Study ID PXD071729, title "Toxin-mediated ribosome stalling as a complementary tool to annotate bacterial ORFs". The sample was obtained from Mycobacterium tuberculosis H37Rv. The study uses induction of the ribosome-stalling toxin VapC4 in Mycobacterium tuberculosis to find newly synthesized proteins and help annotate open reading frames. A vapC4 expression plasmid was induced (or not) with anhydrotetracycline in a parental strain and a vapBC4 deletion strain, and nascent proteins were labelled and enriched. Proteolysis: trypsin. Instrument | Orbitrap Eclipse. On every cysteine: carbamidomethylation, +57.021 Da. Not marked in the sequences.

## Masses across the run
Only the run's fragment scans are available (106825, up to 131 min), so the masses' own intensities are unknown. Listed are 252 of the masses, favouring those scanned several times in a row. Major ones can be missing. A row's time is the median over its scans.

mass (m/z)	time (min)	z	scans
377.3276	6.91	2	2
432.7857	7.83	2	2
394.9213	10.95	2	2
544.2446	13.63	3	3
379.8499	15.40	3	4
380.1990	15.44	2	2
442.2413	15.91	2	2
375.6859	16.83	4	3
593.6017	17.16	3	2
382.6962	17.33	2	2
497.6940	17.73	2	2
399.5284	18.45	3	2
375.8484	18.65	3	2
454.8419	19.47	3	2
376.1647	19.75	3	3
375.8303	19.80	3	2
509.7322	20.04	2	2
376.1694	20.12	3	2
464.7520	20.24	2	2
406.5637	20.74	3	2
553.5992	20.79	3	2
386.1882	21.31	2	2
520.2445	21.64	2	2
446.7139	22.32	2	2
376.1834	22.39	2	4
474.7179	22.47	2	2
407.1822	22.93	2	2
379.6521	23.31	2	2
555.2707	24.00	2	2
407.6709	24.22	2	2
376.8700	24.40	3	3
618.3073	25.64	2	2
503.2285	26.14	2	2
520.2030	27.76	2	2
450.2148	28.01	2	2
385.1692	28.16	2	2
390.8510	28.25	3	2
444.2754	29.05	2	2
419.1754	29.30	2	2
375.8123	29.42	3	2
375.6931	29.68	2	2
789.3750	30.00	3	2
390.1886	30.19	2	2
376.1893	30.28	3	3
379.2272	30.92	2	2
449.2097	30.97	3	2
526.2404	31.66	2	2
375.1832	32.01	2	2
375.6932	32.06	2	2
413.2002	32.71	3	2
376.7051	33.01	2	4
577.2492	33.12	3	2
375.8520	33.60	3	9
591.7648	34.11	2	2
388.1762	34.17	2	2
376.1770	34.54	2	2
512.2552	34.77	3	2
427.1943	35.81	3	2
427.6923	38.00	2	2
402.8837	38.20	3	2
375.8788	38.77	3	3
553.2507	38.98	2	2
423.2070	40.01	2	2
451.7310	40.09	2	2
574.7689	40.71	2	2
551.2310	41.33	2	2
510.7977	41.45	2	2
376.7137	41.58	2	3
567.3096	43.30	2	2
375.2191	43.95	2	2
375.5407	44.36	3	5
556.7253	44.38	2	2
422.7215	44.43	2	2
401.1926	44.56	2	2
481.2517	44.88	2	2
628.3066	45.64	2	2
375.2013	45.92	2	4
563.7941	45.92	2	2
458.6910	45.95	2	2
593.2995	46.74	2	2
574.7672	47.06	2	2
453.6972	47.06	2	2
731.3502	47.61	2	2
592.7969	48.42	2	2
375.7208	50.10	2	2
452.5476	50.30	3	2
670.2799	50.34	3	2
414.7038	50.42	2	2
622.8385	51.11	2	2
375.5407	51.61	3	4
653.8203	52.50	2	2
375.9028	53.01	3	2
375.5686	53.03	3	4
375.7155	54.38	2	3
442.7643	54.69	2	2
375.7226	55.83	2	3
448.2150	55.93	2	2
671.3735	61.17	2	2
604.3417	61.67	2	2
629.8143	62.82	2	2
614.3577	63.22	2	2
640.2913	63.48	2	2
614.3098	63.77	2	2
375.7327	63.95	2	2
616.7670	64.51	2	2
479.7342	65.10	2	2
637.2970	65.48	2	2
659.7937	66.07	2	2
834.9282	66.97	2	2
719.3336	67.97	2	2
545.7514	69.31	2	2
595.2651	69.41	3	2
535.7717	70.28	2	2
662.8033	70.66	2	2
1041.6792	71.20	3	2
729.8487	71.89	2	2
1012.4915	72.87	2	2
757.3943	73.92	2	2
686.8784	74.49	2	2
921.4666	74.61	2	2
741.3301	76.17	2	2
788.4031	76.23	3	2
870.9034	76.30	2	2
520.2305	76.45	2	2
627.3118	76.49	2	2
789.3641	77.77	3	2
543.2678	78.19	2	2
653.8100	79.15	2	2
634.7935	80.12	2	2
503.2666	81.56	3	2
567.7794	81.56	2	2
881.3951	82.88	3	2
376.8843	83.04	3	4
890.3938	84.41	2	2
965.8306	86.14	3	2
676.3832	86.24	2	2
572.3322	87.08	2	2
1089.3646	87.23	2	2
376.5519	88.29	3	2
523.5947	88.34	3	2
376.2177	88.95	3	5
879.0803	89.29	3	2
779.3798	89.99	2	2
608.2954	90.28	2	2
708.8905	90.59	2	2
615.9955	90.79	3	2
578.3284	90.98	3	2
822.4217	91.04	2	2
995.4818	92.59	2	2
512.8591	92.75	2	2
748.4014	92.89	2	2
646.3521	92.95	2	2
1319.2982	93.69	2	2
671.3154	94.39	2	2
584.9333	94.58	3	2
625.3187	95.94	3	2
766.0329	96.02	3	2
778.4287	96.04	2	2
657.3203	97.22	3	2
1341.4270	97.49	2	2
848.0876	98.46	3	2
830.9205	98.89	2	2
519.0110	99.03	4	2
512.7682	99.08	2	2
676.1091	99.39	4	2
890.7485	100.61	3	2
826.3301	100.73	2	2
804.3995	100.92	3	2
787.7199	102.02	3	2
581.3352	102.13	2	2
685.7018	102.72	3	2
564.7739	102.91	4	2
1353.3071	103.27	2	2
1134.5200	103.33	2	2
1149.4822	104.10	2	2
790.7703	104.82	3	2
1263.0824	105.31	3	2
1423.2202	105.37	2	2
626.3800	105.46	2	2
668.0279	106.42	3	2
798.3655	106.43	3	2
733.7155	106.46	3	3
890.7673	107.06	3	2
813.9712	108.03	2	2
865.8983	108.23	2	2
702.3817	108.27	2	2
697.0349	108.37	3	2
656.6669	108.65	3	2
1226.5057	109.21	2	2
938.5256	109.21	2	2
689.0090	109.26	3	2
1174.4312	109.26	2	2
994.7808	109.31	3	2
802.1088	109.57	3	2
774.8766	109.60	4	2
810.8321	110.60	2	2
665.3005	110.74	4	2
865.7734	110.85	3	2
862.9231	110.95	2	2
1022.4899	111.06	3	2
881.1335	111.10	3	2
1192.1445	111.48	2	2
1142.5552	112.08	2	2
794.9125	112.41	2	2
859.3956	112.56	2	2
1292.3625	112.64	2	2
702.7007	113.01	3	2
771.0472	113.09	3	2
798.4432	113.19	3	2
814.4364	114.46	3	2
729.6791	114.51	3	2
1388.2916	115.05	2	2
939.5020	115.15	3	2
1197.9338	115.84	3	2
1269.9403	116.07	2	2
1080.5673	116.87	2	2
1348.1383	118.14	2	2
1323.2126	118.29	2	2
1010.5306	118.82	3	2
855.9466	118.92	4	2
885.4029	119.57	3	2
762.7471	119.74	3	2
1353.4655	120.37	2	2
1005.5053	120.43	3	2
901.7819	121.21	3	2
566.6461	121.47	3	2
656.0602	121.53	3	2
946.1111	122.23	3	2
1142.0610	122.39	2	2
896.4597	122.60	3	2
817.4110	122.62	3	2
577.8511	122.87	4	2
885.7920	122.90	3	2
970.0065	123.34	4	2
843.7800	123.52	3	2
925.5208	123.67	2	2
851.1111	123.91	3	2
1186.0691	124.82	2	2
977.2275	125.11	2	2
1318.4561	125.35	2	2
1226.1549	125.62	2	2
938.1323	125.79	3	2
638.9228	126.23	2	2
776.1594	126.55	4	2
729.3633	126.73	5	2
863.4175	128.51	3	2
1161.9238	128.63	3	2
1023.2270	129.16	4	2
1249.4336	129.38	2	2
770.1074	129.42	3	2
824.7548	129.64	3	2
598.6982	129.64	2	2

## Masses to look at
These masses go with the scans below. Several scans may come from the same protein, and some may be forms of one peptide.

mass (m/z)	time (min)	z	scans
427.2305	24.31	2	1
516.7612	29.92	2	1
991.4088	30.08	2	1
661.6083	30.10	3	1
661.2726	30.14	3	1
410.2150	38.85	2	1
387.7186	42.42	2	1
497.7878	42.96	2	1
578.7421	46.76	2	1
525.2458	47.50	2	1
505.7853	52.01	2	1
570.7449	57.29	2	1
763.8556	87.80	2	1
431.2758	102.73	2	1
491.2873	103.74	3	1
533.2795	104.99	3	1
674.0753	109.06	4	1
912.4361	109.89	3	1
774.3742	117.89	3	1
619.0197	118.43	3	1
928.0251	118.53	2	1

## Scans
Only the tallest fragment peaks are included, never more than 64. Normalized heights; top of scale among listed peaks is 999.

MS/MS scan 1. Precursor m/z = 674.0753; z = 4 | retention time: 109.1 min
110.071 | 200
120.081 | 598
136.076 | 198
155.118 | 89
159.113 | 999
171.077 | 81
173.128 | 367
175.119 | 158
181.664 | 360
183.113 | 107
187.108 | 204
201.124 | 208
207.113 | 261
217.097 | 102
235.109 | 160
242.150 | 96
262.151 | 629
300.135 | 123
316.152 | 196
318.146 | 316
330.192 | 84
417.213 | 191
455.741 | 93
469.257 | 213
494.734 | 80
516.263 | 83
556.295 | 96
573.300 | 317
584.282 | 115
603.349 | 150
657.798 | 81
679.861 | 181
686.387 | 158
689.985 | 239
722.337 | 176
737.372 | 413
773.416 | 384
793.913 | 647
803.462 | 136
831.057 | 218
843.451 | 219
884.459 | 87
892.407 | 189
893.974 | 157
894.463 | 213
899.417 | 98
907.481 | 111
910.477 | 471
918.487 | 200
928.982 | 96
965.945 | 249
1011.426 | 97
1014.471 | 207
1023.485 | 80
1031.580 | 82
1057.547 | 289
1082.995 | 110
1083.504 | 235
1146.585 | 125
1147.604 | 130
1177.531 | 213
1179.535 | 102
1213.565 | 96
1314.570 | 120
Identified fragments: 159.113 (a2); 120.081 (immonium F); 910.477 (b8); 965.945 (y16^2+); 689.985 (y17^3+); 1083.504 (y18^2+ isotope); 1177.531 (y9); 469.257 (y3); 1014.471 (y8); 187.108 (b2); 110.071 (immonium H); 136.076 (immonium Y); 316.152 (internal DLS); 892.407 (y15^2+); 722.337 (y18^3+); 175.119 (y1); 1314.570 (y10); 584.282 (y4); 1082.995 (y18^2+); 899.417 (y7); 455.741 (b8^2+); 657.798 (y10^2+)
Candidate sequences:
#1 SVQLTPHFGNVQAHYDLSDDFFR, secure, 99%
Source protein: Cyclopropane mycolic acid synthase 3 (pcaA, P9WPB3)
Probably co-isolated: FSTVIDSTLFHSLPVDSR/3 at m/z 674.35, with 235.109 (b2); 262.151 (y2); 573.300 (y5); 686.387 (y6); 773.416 (y7); 1057.547 (y9)

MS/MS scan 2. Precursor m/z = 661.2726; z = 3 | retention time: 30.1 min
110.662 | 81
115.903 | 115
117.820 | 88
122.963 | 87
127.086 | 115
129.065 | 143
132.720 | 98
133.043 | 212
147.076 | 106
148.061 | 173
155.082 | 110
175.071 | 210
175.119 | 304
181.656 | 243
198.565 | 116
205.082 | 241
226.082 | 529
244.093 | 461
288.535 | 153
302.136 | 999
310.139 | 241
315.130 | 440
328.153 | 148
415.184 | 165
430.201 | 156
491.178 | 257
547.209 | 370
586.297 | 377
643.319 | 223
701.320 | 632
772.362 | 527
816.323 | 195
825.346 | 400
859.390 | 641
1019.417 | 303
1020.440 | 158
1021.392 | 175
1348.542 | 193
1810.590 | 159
Identified fragments: 302.136 (y3); 859.390 (y8); 701.320 (y6); 772.362 (y7); 244.093 (b3-H2O); 315.130 (b4-H2O); 825.346 (y15^2+); 586.297 (y5); 1019.417 (y9); 310.139 (internal PTE-H2O); 205.082 (y2); 133.043 (immonium C(cam)); 175.071 (b2); 816.323 (b9-H2O); 148.061 (y1); 415.184 (internal PTES); 430.201 (b5); 328.153 (internal PTE); 127.086 (internal PG-CO); 155.082 (internal PG); 147.076 (a2)
Candidate sequences:
#1 SSSAPTESSECSADRQPGE, secure, 99%
Source protein: Conserved protein (Rv1978, O53979)

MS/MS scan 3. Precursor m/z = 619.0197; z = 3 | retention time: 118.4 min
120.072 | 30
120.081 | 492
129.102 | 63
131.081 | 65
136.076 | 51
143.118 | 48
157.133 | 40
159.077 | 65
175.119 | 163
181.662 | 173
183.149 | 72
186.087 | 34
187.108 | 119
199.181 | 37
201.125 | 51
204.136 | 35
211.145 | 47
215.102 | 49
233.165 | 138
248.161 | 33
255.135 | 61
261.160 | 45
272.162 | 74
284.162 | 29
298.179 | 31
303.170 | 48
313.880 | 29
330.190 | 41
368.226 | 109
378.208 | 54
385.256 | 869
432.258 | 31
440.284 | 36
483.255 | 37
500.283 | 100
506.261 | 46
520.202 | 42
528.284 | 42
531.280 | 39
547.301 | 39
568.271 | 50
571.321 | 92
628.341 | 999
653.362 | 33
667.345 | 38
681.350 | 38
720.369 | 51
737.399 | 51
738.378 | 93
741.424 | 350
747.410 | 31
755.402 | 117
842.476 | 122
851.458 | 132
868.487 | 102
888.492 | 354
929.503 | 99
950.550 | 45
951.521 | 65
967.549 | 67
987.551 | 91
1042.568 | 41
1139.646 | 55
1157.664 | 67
Identified fragments: 628.341 (y6); 385.256 (y3); 120.081 (immonium F); 888.492 (y8); 741.424 (y7); 175.119 (y1); 233.165 (internal FL-CO); 851.458 (b10-NH3); 755.402 (b9); 368.226 (y3-NH3); 868.487 (b10); 500.283 (y4); 738.378 (b9-NH3); 571.321 (y5); 987.551 (y9); 272.162 (b3); 183.149 (internal PL-CO); 967.549 (b11); 1157.664 (y11); 131.081 (a2); 159.077 (b2); 1139.646 (y11-H2O); 737.399 (b9-H2O); 568.271 (b7-NH3); 211.145 (internal PL); 261.160 (internal FL); 528.284 (b6); 681.350 (b8-NH3); 483.255 (y4-NH3); 186.087 (internal AN)
Candidate sequences:
#1 SALANAGLGLVFLGADPLR, secure, 99%
Source protein: Glutamate--cysteine ligase EgtA (egtA, P9WPK7)

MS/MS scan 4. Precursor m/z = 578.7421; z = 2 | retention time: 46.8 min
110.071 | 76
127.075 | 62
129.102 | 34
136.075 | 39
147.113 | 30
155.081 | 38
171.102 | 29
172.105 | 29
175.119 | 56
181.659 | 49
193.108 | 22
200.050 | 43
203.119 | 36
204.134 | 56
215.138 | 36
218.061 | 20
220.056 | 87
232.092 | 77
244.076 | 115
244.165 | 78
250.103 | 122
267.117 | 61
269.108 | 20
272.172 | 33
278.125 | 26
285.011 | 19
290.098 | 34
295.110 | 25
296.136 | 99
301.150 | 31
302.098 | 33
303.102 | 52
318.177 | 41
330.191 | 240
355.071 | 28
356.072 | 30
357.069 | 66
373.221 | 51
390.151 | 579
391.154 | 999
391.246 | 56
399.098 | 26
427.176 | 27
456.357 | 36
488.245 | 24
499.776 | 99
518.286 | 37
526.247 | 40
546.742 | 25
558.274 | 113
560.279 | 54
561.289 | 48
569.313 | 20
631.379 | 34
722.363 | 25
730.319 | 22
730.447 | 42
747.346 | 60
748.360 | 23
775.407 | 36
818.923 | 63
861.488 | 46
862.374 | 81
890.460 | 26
Identified fragments: 862.374 (y7); 267.117 (a2); 747.346 (y6); 175.119 (y1); 373.221 (y3); 272.172 (y2); 295.110 (b2); 546.742 (prec-CH4SO^2+); 488.245 (y4); 730.319 (y6-NH3)
Candidate sequences:
#1 M[Oxidation]FDQMDTPR, probable, 90%
Source protein: Cyclopropane mycolic acid synthase 3 (pcaA, P9WPB3)
Probably co-isolated: SAHMVLTVNGK/2 at m/z 578.81, with 147.113 (y1); 204.134 (y2); 296.136 (b3); 318.177 (y3); 427.176 (b4); 526.247 (b5); 631.379 (y6); 730.447 (y7); 861.488 (y8)

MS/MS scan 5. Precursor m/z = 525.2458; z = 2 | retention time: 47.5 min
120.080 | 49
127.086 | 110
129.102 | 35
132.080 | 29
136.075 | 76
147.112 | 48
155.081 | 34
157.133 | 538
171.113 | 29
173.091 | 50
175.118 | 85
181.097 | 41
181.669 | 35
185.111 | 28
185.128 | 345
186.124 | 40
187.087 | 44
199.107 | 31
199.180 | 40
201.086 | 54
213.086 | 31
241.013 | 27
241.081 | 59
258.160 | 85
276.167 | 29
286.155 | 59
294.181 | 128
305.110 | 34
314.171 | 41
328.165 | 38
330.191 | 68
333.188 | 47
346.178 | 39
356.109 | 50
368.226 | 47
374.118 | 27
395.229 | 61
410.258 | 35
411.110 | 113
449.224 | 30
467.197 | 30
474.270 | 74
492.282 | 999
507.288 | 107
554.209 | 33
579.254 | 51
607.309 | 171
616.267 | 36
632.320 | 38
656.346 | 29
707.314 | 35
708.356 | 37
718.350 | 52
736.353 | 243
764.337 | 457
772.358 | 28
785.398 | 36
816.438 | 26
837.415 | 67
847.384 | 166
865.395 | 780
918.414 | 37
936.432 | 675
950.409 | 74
Identified fragments: 764.337 (y7); 175.118 (y1); 258.160 (a2); 950.409 (y8); 286.155 (b2); 579.254 (y5); 333.188 (y3); 707.314 (y6); 467.197 (y8-NH3^2+)
Candidate sequences:
#1 VWGQMDSAR, probable, 90%
Source protein: Glutamate--cysteine ligase EgtA (egtA, P9WPK7)
Probably co-isolated: LAEEDPTFK/2 at m/z 525.26, with 147.112 (y1); 185.128 (b2); 294.181 (y2); 314.171 (b3); 395.229 (y3); 492.282 (y4); 607.309 (y5); 736.353 (y6); 865.395 (y7); 936.432 (y8)

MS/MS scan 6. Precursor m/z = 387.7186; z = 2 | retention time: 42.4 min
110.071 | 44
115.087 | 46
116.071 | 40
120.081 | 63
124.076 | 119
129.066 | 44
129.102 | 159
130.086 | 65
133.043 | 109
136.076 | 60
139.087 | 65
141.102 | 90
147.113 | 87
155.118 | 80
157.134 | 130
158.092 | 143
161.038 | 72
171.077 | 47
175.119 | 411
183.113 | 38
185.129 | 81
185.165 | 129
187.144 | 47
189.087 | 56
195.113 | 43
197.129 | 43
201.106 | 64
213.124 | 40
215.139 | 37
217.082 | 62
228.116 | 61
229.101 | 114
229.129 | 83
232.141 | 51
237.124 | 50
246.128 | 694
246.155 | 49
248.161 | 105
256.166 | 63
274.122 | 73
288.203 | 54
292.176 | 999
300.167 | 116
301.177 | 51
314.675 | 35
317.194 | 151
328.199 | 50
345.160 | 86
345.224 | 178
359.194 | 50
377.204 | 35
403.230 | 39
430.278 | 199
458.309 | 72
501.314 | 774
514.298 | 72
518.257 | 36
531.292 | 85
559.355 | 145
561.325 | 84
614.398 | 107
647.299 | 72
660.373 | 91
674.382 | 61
Identified fragments: 501.314 (y5); 246.128 (a2); 175.119 (y1); 430.278 (y4); 317.194 (y3); 158.092 (y1-NH3); 300.167 (y3-NH3); 133.043 (a1); 614.398 (y6); 345.160 (b3); 229.129 (y2-NH3); 274.122 (b2); 256.166 (internal AIA); 246.155 (y2)
Candidate sequences:
#1 CLAIAAR, secure, 99%
Source protein: Glutamate--cysteine ligase EgtA (egtA, P9WPK7)

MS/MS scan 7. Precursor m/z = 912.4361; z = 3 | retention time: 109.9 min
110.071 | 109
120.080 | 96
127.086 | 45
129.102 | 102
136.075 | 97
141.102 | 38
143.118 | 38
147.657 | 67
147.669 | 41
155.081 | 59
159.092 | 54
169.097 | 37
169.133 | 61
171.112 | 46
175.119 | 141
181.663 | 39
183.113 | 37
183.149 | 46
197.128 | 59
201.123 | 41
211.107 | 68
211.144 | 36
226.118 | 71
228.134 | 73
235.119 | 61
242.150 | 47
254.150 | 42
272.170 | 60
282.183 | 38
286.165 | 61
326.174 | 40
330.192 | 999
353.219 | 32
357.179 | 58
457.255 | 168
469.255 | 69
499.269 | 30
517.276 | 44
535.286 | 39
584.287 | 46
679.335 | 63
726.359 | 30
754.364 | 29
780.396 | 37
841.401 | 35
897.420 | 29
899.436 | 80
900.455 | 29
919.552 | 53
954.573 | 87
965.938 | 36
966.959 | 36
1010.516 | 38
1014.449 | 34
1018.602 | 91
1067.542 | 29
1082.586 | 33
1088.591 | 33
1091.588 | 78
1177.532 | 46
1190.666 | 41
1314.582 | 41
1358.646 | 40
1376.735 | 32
Against scan 1, the neutral mass is about 42.01 Da heavier. Recurring here: scan 1's y1, y3, y4, y7, y8, y9, y10 and y16^2+.
Identified fragments: 175.119 (y1); 110.071 (immonium H); 136.075 (immonium Y); 120.080 (immonium F); 899.436 (y7); 469.255 (y3); 211.107 (b2-H2O); 357.179 (b3); 584.287 (y4); 1177.532 (y9); 1314.582 (y10); 201.123 (a2); 966.959 (b17-NH3^2+); 965.938 (y16^2+); 1014.449 (y8)
Candidate sequences:
#1 [Acetyl]-SVQLTPHFGNVQAHYDLSDDFFR, probable, 90%
Source protein: Cyclopropane mycolic acid synthase 3 (pcaA, P9WPB3)

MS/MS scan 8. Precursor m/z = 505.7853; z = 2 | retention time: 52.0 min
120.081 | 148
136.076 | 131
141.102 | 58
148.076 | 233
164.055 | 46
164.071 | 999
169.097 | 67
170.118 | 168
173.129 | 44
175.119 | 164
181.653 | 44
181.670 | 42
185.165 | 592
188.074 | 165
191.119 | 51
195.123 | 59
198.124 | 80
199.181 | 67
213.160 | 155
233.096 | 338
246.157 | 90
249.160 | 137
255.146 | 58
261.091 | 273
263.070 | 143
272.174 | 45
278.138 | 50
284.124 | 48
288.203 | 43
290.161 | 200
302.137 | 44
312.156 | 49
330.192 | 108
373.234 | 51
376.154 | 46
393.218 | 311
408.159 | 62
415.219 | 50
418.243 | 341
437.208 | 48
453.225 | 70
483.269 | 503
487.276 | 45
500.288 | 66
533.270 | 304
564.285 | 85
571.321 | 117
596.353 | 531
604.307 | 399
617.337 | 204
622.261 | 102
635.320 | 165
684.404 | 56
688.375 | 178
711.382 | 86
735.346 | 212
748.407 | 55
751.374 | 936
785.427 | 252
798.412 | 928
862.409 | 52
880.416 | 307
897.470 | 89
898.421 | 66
Identified fragments: 798.412 (y7); 185.165 (a2); 596.353 (y5); 483.269 (y4); 175.119 (y1); 213.160 (b2); 711.382 (y6); 255.146 (y2-NH3); 415.219 (b4); 284.124 (internal VSD-H2O); 272.174 (y2); 302.137 (internal VSD)
Candidate sequences:
#1 LVSDIPNPR, secure, 99%
Source protein: Conserved protein (Rv1978, O53979)
Probably co-isolated: MEFADGSVR/2 at m/z 506.23, with 261.091 (b2); 408.159 (b3); 418.243 (y4); 533.270 (y5); 604.307 (y6); 751.374 (y7); 880.416 (y8)

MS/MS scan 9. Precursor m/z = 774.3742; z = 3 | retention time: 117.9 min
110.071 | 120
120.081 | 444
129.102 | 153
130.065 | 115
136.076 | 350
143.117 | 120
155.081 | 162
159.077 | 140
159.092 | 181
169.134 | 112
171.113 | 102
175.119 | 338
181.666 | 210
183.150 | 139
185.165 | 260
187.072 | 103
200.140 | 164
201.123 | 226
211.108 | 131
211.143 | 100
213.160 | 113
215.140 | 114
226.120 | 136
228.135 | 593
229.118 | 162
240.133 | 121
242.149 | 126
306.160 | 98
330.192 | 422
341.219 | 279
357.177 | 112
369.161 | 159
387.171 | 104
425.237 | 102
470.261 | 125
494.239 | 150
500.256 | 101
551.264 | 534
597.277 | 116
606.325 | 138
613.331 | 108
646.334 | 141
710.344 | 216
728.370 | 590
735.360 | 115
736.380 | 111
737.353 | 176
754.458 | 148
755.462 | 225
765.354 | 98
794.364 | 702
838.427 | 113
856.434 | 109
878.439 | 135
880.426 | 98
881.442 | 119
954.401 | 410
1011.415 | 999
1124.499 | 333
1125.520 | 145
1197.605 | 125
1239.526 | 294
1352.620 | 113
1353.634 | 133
Identified fragments: no assignments
Candidate sequences: none found

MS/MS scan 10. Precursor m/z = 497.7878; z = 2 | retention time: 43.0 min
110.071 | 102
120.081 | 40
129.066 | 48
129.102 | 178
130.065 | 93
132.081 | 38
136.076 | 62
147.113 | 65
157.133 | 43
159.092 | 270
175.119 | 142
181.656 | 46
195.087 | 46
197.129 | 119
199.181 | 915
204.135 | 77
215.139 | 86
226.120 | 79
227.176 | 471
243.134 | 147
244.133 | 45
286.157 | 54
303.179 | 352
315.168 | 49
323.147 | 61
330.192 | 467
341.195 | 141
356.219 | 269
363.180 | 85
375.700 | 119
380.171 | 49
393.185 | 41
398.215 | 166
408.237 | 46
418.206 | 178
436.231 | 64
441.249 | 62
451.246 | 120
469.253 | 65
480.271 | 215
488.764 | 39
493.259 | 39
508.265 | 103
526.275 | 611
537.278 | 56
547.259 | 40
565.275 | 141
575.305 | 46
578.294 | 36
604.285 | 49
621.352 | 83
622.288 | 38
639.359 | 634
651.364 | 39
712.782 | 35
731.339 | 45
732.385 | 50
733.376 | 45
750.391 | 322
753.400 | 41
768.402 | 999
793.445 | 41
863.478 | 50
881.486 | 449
Identified fragments: 768.402 (y8); 199.181 (a2); 639.359 (y7); 526.275 (y6); 227.176 (b2); 881.486 (y9); 750.391 (y8-H2O); 356.219 (b3); 129.102 (y1-H2O); 398.215 (y4); 243.134 (internal LE); 341.195 (y3); 375.700 (y8-H2O^2+); 110.071 (immonium H); 215.139 (internal LE-CO); 204.135 (y2); 469.253 (y5); 147.113 (y1); 441.249 (y9^2+); 323.147 (internal GAGH); 863.478 (y9-H2O); 129.066 (internal GA); 195.087 (internal GH)
Candidate sequences:
#1 ILELGAGHGK, secure, 99%
Source protein: Conserved protein (Rv1978, O53979)

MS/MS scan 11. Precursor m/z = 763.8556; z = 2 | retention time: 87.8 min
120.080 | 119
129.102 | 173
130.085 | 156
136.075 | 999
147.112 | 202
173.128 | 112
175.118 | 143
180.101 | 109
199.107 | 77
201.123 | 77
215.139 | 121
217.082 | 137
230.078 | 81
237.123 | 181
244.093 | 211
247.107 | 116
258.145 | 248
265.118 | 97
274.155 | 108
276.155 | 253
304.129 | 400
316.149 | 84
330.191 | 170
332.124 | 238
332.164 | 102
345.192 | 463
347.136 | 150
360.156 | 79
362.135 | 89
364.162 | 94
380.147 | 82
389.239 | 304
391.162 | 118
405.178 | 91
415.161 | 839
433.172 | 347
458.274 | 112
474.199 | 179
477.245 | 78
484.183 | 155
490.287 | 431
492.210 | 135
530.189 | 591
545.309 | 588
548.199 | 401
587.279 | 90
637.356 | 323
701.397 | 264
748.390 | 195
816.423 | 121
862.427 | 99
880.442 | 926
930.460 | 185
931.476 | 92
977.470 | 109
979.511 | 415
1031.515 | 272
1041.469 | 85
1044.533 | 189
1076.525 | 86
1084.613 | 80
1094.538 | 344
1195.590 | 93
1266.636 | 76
Identified fragments: 136.075 (immonium Y); 880.442 (y7); 415.161 (b4-H2O); 530.189 (b5-H2O); 490.287 (y4); 979.511 (y8); 548.199 (b5); 304.129 (a3); 433.172 (b4); 1094.538 (y9); 637.356 (y5); 389.239 (y3); 276.155 (y2); 258.145 (y2-H2O); 332.124 (b3); 244.093 (internal DQ); 147.112 (y1); 748.390 (y6-NH3); 237.123 (internal YT-CO); 129.102 (y1-H2O); 130.085 (y1-NH3); 217.082 (internal TD); 492.210 (internal DQFT); 215.139 (internal TL); 120.080 (immonium F); 391.162 (internal DQF); 247.107 (internal YT-H2O); 862.427 (y7-H2O); 265.118 (internal YT); 1195.590 (y10); 405.178 (a4); 362.135 (internal YTD-H2O); 1076.525 (y9-H2O); 316.149 (internal TDV); 380.147 (internal YTD)
Candidate sequences:
#1 [Gln->pyro-Glu]-QGYTDVDQFTLEK, secure, 99%
Source protein: Cyclopropane mycolic acid synthase 3 (pcaA, P9WPB3)

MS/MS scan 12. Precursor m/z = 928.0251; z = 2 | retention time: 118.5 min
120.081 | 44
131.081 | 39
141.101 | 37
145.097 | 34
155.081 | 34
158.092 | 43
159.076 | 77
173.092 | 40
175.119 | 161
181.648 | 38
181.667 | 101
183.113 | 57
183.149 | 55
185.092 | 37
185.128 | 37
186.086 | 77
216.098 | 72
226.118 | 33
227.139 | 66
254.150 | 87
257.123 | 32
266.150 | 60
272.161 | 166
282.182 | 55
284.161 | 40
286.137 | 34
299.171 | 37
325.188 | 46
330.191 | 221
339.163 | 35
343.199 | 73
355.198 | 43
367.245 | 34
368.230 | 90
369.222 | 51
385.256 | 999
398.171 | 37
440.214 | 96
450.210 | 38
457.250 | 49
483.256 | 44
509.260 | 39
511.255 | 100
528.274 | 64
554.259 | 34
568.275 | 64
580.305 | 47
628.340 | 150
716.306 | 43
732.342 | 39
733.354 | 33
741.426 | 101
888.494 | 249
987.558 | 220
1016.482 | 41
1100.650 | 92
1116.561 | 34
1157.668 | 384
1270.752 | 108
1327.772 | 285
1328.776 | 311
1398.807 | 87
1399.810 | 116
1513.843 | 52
The same neutral mass as scan 3, at another charge and at about the same time. The peaks in common include that scan's b6, y1, y3, y6, y7, y8, y9 and y11.
Identified fragments: 385.256 (y3); 1157.668 (y11); 1328.776 (y13 isotope); 1327.772 (y13); 888.494 (y8); 987.558 (y9); 272.161 (b3); 175.119 (y1); 628.340 (y6); 1399.810 (y14 isotope); 1270.752 (y12); 741.426 (y7); 511.255 (b6-NH3); 440.214 (b5-NH3); 1100.650 (y10); 368.230 (y3-NH3); 1398.807 (y14); 254.150 (b3-H2O); 186.086 (internal AN); 159.076 (b2); 343.199 (b4); 528.274 (b6); 568.275 (b7-NH3); 325.188 (b4-H2O); 120.081 (immonium F); 483.256 (y4-NH3); 158.092 (y1-NH3); 131.081 (a2); 185.128 (internal AL); 299.171 (internal LAN); 367.245 (y3-H2O); 257.123 (internal ANA)
Candidate sequences:
#1 SALANAGLGLVFLGADPLR, secure, 99%
Source protein: Glutamate--cysteine ligase EgtA (egtA, P9WPK7)

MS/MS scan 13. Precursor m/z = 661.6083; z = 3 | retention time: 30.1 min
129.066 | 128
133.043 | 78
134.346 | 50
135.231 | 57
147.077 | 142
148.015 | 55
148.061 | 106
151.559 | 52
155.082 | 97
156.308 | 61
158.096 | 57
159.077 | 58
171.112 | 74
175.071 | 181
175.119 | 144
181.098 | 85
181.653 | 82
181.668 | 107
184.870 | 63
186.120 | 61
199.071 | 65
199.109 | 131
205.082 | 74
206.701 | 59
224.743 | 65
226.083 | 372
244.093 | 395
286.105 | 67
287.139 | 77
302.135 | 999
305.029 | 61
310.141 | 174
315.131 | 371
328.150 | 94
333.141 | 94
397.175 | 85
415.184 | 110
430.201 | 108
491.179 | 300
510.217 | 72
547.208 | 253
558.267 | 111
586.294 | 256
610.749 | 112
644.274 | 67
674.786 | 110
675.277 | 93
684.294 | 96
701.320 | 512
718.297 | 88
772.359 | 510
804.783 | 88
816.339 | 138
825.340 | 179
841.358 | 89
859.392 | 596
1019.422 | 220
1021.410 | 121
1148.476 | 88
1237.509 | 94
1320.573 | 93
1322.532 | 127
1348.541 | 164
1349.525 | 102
Identified fragments: 302.135 (y3); 859.392 (y8); 701.320 (y6); 772.359 (y7); 244.093 (b3-H2O); 315.131 (b4-H2O); 586.294 (y5); 1019.422 (y9); 175.071 (b2); 825.340 (y15^2+); 310.141 (internal PTE-H2O); 147.077 (a2); 816.339 (b9-H2O); 199.109 (internal PT); 1322.532 (y12); 415.184 (internal PTES); 148.061 (y1); 155.082 (internal PG); 684.294 (y6-NH3); 333.141 (b4); 328.150 (internal PTE); 1148.476 (y10); 181.098 (internal PT-H2O); 133.043 (immonium C(cam)); 205.082 (y2); 171.112 (internal PT-CO); 510.217 (y9^2+); 159.077 (internal SA)
Candidate sequences:
#1 SSSAPTESSECSADRQPGE via the M+1 peak, secure, 99%
Source protein: Conserved protein (Rv1978, O53979)

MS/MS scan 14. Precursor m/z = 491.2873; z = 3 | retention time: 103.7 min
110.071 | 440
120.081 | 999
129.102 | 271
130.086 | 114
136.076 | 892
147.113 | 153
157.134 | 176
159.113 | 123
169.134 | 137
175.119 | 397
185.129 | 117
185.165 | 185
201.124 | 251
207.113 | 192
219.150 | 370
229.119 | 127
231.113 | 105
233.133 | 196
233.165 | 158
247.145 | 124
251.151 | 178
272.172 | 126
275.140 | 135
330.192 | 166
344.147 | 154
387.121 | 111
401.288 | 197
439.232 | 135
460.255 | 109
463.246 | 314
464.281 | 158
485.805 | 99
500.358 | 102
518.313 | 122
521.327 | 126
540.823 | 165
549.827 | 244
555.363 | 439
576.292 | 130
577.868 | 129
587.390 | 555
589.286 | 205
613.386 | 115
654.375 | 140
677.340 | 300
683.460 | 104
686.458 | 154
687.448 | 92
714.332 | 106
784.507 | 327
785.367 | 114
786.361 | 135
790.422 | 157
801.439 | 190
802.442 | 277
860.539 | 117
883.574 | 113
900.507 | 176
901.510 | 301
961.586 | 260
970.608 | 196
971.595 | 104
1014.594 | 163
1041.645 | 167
Identified fragments: 120.081 (immonium F); 110.071 (immonium H); 129.102 (y1-H2O); 961.586 (y8); 549.827 (y9^2+); 233.133 (a2); 540.823 (y9-H2O^2+); 147.113 (y1); 654.375 (b11-H2O^2+); 860.539 (y7); 130.086 (y1-NH3)
Candidate sequences:
#1 M[Oxidation]LLHTIVRPTFK, probable, 90%
Source protein: Cyclopropane mycolic acid synthase 3 (pcaA, P9WPB3)
Probably co-isolated: VFALASVTKPLVAR/3 at m/z 491.31, with 175.119 (y1); 247.145 (b2); 555.363 (y5); 683.460 (y6); 784.507 (y7); 883.574 (y8); 970.608 (y9); 1014.594 (b10); 1041.645 (y10)

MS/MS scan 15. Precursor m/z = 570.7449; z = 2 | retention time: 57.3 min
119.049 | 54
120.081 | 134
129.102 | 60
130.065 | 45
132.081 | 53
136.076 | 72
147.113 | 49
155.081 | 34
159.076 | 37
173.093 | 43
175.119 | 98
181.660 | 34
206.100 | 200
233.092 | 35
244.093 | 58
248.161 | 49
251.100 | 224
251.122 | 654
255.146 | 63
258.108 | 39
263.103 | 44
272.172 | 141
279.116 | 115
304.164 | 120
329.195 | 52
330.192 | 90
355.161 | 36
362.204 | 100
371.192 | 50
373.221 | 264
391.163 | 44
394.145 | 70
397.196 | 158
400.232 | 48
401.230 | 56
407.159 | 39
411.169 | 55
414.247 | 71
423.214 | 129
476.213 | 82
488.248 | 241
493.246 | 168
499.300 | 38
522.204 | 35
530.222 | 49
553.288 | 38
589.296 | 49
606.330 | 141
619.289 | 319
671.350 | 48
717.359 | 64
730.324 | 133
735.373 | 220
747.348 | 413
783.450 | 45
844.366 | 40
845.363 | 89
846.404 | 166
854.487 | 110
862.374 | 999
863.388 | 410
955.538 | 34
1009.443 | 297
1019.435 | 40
Relative to scan 4, the neutral mass is about 15.99 Da lighter. Shared peaks include that scan's y1, y2, y3, y4, y6 and y7. Moved by the same mass: scan 4's b2 to 279.116.
Identified fragments: 862.374 (y7); 251.122 (a2); 747.348 (y6); 619.289 (y5); 1009.443 (y8); 373.221 (y3); 488.248 (y4); 272.172 (y2); 120.081 (immonium F); 730.324 (y6-NH3); 279.116 (b2); 175.119 (y1); 394.145 (b3); 255.146 (y2-NH3); 244.093 (internal DQ); 263.103 (internal FD); 391.163 (internal FDQ); 844.366 (y7-H2O); 522.204 (b4)
Candidate sequences:
#1 MFDQMDTPR, secure, 99%
Source protein: Cyclopropane mycolic acid synthase 3 (pcaA, P9WPB3)

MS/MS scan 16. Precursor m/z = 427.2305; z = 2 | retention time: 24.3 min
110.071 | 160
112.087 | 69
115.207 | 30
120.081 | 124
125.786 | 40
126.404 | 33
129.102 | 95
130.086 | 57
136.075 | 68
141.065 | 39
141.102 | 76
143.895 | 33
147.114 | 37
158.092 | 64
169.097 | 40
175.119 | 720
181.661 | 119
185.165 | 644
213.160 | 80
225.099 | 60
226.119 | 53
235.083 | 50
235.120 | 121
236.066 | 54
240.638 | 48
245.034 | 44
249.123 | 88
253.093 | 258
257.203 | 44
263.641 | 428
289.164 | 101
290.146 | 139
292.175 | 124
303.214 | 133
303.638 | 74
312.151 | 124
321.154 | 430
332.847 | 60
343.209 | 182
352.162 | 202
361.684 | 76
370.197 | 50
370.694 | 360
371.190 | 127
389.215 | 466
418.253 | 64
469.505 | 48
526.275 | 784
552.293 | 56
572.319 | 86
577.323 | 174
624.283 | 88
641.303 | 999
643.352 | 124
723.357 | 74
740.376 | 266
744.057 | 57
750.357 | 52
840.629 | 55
Identified fragments: 641.303 (y5); 526.275 (y4); 175.119 (y1); 185.165 (a2); 389.215 (y3); 321.154 (y5^2+); 263.641 (y4^2+); 740.376 (y6); 253.093 (internal DH); 352.162 (internal VDH); 110.071 (immonium H); 290.146 (y2); 312.151 (y5-H2O^2+); 213.160 (b2); 361.684 (y6-H2O^2+); 112.087 (immonium R-NH3); 158.092 (y1-NH3); 225.099 (internal DH-CO)
Candidate sequences:
#1 LVDHVDR, secure, 99%
Source protein: Glutamate--cysteine ligase EgtA (egtA, P9WPK7)

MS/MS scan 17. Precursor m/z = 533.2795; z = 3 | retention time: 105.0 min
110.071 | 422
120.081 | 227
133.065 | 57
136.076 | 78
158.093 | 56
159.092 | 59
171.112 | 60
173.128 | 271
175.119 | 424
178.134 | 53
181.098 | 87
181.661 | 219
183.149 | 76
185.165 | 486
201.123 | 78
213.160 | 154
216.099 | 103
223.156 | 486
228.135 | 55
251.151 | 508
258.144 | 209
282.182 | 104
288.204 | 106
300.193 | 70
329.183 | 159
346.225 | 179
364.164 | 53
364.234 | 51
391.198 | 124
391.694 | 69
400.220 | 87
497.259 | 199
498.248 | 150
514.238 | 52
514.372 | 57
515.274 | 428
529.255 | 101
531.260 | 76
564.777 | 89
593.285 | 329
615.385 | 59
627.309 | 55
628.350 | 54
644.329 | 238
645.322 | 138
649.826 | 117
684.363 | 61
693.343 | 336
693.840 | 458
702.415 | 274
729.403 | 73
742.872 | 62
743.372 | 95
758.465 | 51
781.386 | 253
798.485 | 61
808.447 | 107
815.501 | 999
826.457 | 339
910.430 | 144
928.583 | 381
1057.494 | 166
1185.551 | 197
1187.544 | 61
Identified fragments: 185.165 (a2); 693.840 (y12^2+ isotope); 175.119 (y1); 110.071 (immonium H); 693.343 (y12^2+); 593.285 (y10^2+); 781.386 (y6); 644.329 (y5); 120.081 (immonium F); 258.144 (internal SIG); 497.259 (y4); 1185.551 (y10); 1057.494 (y8); 329.183 (internal SIGA); 213.160 (b2); 910.430 (y7); 391.198 (y6^2+); 649.826 (y11^2+); 282.182 (b3-H2O); 529.255 (y8^2+); 743.372 (y13^2+ isotope); 564.777 (y9^2+); 300.193 (b3); 742.872 (y13^2+); 158.093 (y1-NH3); 627.309 (y5-NH3)
Candidate sequences:
#1 IVSIGAFEHFGHQR, secure, 99%
Source protein: Cyclopropane mycolic acid synthase 3 (pcaA, P9WPB3)

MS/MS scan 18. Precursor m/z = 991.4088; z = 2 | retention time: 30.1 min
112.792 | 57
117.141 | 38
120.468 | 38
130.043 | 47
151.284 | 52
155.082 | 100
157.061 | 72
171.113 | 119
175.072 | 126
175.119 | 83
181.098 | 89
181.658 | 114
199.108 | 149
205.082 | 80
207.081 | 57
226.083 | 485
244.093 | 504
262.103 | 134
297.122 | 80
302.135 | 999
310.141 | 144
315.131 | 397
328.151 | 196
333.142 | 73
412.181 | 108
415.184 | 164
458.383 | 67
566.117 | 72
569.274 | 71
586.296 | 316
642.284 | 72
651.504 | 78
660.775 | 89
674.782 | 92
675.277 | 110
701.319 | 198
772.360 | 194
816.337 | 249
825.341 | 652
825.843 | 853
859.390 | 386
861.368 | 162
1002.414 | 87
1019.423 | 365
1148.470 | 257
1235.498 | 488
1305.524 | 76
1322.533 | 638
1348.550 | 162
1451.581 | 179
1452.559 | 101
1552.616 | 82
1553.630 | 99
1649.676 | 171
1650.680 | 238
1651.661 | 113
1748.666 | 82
The same neutral mass as scan 2, at another charge and at about the same time. The peaks in common include scan 2's y2, y3, y5, y6, y7, y8, y9 and y15^2+.
Identified fragments: 302.135 (y3); 825.843 (y15^2+ isotope); 825.341 (y15^2+); 1322.533 (y12); 244.093 (b3-H2O); 1235.498 (y11); 315.131 (b4-H2O); 859.390 (y8); 1019.423 (y9); 586.296 (y5); 1148.470 (y10); 816.337 (b9-H2O); 1650.680 (y15 isotope); 701.319 (y6); 328.151 (internal PTE); 772.360 (y7); 1451.581 (y13); 1649.676 (y15); 415.184 (internal PTES); 199.108 (internal PT); 310.141 (internal PTE-H2O); 262.103 (b3); 175.072 (b2); 171.113 (internal PT-CO); 412.181 (b5-H2O); 155.082 (internal PG); 1553.630 (b15 isotope); 181.098 (internal PT-H2O); 1552.616 (b15); 205.082 (y2); 333.142 (b4); 157.061 (b2-H2O); 569.274 (y5-NH3)
Candidate sequences:
#1 SSSAPTESSECSADRQPGE, secure, 99%
Source protein: Conserved protein (Rv1978, O53979)

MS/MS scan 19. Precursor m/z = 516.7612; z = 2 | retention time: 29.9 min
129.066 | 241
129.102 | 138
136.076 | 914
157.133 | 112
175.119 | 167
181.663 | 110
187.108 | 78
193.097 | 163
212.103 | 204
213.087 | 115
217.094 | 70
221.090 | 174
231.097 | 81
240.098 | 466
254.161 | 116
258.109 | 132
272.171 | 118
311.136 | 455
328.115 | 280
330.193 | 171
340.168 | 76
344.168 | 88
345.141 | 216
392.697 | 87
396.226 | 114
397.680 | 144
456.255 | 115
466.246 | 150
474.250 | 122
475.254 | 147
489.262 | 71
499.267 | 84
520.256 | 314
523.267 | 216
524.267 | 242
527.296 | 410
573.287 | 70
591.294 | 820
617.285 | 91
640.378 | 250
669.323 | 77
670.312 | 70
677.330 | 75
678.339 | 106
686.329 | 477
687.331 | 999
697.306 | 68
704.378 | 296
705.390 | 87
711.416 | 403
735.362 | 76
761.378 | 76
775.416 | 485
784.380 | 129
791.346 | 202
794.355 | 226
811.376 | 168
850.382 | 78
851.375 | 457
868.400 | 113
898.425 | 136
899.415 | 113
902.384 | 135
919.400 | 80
Identified fragments: 591.294 (y5); 775.416 (y7); 240.098 (b2-H2O); 311.136 (b3-H2O); 527.296 (y5-CH4SO); 711.416 (y7-CH4SO); 520.256 (y4); 704.378 (y6); 640.378 (y6-CH4SO); 175.119 (y1); 258.109 (b2); 272.171 (y2); 254.161 (y2-H2O); 456.255 (y4-CH4SO); 573.287 (y5-H2O)
Candidate sequences:
#1 EQAIATM[Oxidation]PR, secure, 99%
Source protein: Conserved protein (Rv1978, O53979)

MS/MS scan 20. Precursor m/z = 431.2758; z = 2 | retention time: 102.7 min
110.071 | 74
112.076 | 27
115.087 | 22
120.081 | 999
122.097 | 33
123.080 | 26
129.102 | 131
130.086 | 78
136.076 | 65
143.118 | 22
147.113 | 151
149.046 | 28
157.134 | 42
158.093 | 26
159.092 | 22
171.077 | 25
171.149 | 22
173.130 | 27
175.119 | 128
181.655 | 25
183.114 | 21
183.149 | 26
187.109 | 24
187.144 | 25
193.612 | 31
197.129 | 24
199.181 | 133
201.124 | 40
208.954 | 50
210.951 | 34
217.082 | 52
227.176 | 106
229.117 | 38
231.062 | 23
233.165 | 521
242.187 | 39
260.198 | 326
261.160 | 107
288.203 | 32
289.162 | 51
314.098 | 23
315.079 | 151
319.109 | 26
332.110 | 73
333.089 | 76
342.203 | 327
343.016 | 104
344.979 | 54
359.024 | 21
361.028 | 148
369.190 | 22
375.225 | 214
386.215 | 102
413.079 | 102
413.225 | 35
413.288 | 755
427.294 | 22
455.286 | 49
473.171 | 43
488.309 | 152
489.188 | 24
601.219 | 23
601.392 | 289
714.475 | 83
Identified fragments: 120.081 (immonium F); 233.165 (a2); 342.203 (internal IID); 260.198 (y2); 601.392 (y5); 375.225 (y3); 488.309 (y4); 147.113 (y1); 199.181 (internal LI-CO); 129.102 (y1-H2O); 261.160 (b2); 227.176 (internal LI); 714.475 (y6); 130.086 (y1-NH3); 455.286 (internal LIID); 201.124 (internal ID-CO); 242.187 (y2-H2O); 229.117 (internal ID)
Candidate sequences:
#1 FLIIDLK, secure, 99%
Source protein: Conserved protein (Rv1978, O53979)

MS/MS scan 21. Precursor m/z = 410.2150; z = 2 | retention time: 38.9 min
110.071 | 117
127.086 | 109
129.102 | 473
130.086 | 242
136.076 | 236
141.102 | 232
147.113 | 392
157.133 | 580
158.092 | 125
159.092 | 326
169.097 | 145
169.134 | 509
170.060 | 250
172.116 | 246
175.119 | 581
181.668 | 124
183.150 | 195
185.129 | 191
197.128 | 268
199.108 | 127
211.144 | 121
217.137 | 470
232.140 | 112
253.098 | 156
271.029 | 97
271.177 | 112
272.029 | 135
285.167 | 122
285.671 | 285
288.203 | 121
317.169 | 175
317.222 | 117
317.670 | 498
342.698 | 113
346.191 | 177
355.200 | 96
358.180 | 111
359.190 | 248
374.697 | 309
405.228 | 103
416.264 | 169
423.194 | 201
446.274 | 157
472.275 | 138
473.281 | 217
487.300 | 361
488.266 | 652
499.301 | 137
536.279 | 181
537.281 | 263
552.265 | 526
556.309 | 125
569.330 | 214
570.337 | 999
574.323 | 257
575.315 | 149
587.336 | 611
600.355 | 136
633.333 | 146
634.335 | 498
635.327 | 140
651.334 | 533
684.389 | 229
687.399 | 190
Identified fragments: 488.266 (y4-CH4SO); 587.336 (y5-CH4SO); 175.119 (y1); 651.334 (y5); 552.265 (y4); 374.697 (y6^2+); 141.102 (a2); 684.389 (y6-CH4SO); 169.097 (b2); 158.092 (y1-NH3); 342.698 (y6-CH4SO^2+); 405.228 (y3)
Candidate sequences:
#1 APVM[Oxidation]MVR, probable, 95%
#2 APVMM[Oxidation]VR, outside chance, 5%
The site of the modification is ambiguous.
Source protein: Glutamate--cysteine ligase EgtA (egtA, P9WPK7)

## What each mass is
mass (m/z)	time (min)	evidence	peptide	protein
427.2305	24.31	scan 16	LVDHVDR	egtA
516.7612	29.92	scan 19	EQAIATM[Oxidation]PR	Conserved protein (O53979)
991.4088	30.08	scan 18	SSSAPTESSECSADRQPGE	Conserved protein (O53979)
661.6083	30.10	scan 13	SSSAPTESSECSADRQPGE via the M+1 peak	Conserved protein (O53979)
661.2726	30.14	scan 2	SSSAPTESSECSADRQPGE	Conserved protein (O53979)
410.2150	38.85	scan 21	APVM[Oxidation]MVR (site uncertain)	egtA
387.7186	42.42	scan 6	CLAIAAR	egtA
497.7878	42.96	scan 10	ILELGAGHGK	Conserved protein (O53979)
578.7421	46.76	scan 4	M[Oxidation]FDQMDTPR	pcaA
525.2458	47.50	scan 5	VWGQMDSAR	egtA
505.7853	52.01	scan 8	LVSDIPNPR	Conserved protein (O53979)
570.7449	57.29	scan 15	MFDQMDTPR	pcaA
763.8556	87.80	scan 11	[Gln->pyro-Glu]-QGYTDVDQFTLEK	pcaA
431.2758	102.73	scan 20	FLIIDLK	Conserved protein (O53979)
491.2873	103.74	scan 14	M[Oxidation]LLHTIVRPTFK	pcaA
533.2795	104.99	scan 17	IVSIGAFEHFGHQR	pcaA
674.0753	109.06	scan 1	SVQLTPHFGNVQAHYDLSDDFFR	pcaA
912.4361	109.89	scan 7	[Acetyl]-SVQLTPHFGNVQAHYDLSDDFFR	pcaA
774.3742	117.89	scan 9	unknown	-
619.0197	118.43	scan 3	SALANAGLGLVFLGADPLR	egtA
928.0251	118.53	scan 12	SALANAGLGLVFLGADPLR	egtA

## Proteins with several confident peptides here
- Scans 1, 4, 7, 11, 14, 15 and 17: 5 peptides of Cyclopropane mycolic acid synthase 3 (pcaA, P9WPB3). These scans cover residues 2-24, 106-114, 133-146, 164-175 and 275-287 of its 287 residues.
- Scans 2, 8, 10, 13, 18, 19 and 20: 5 peptides of Conserved protein (Rv1978, O53979). These scans cover residues 8-16, 73-91, 177-183 and 264-282 of its 282 residues.
- Scans 3, 5, 6, 12, 16 and 21: 5 peptides of Glutamate--cysteine ligase EgtA (egtA, P9WPK7). These scans cover residues 119-137, 224-232, 255-261, 378-384 and 397-403 of its 432 residues.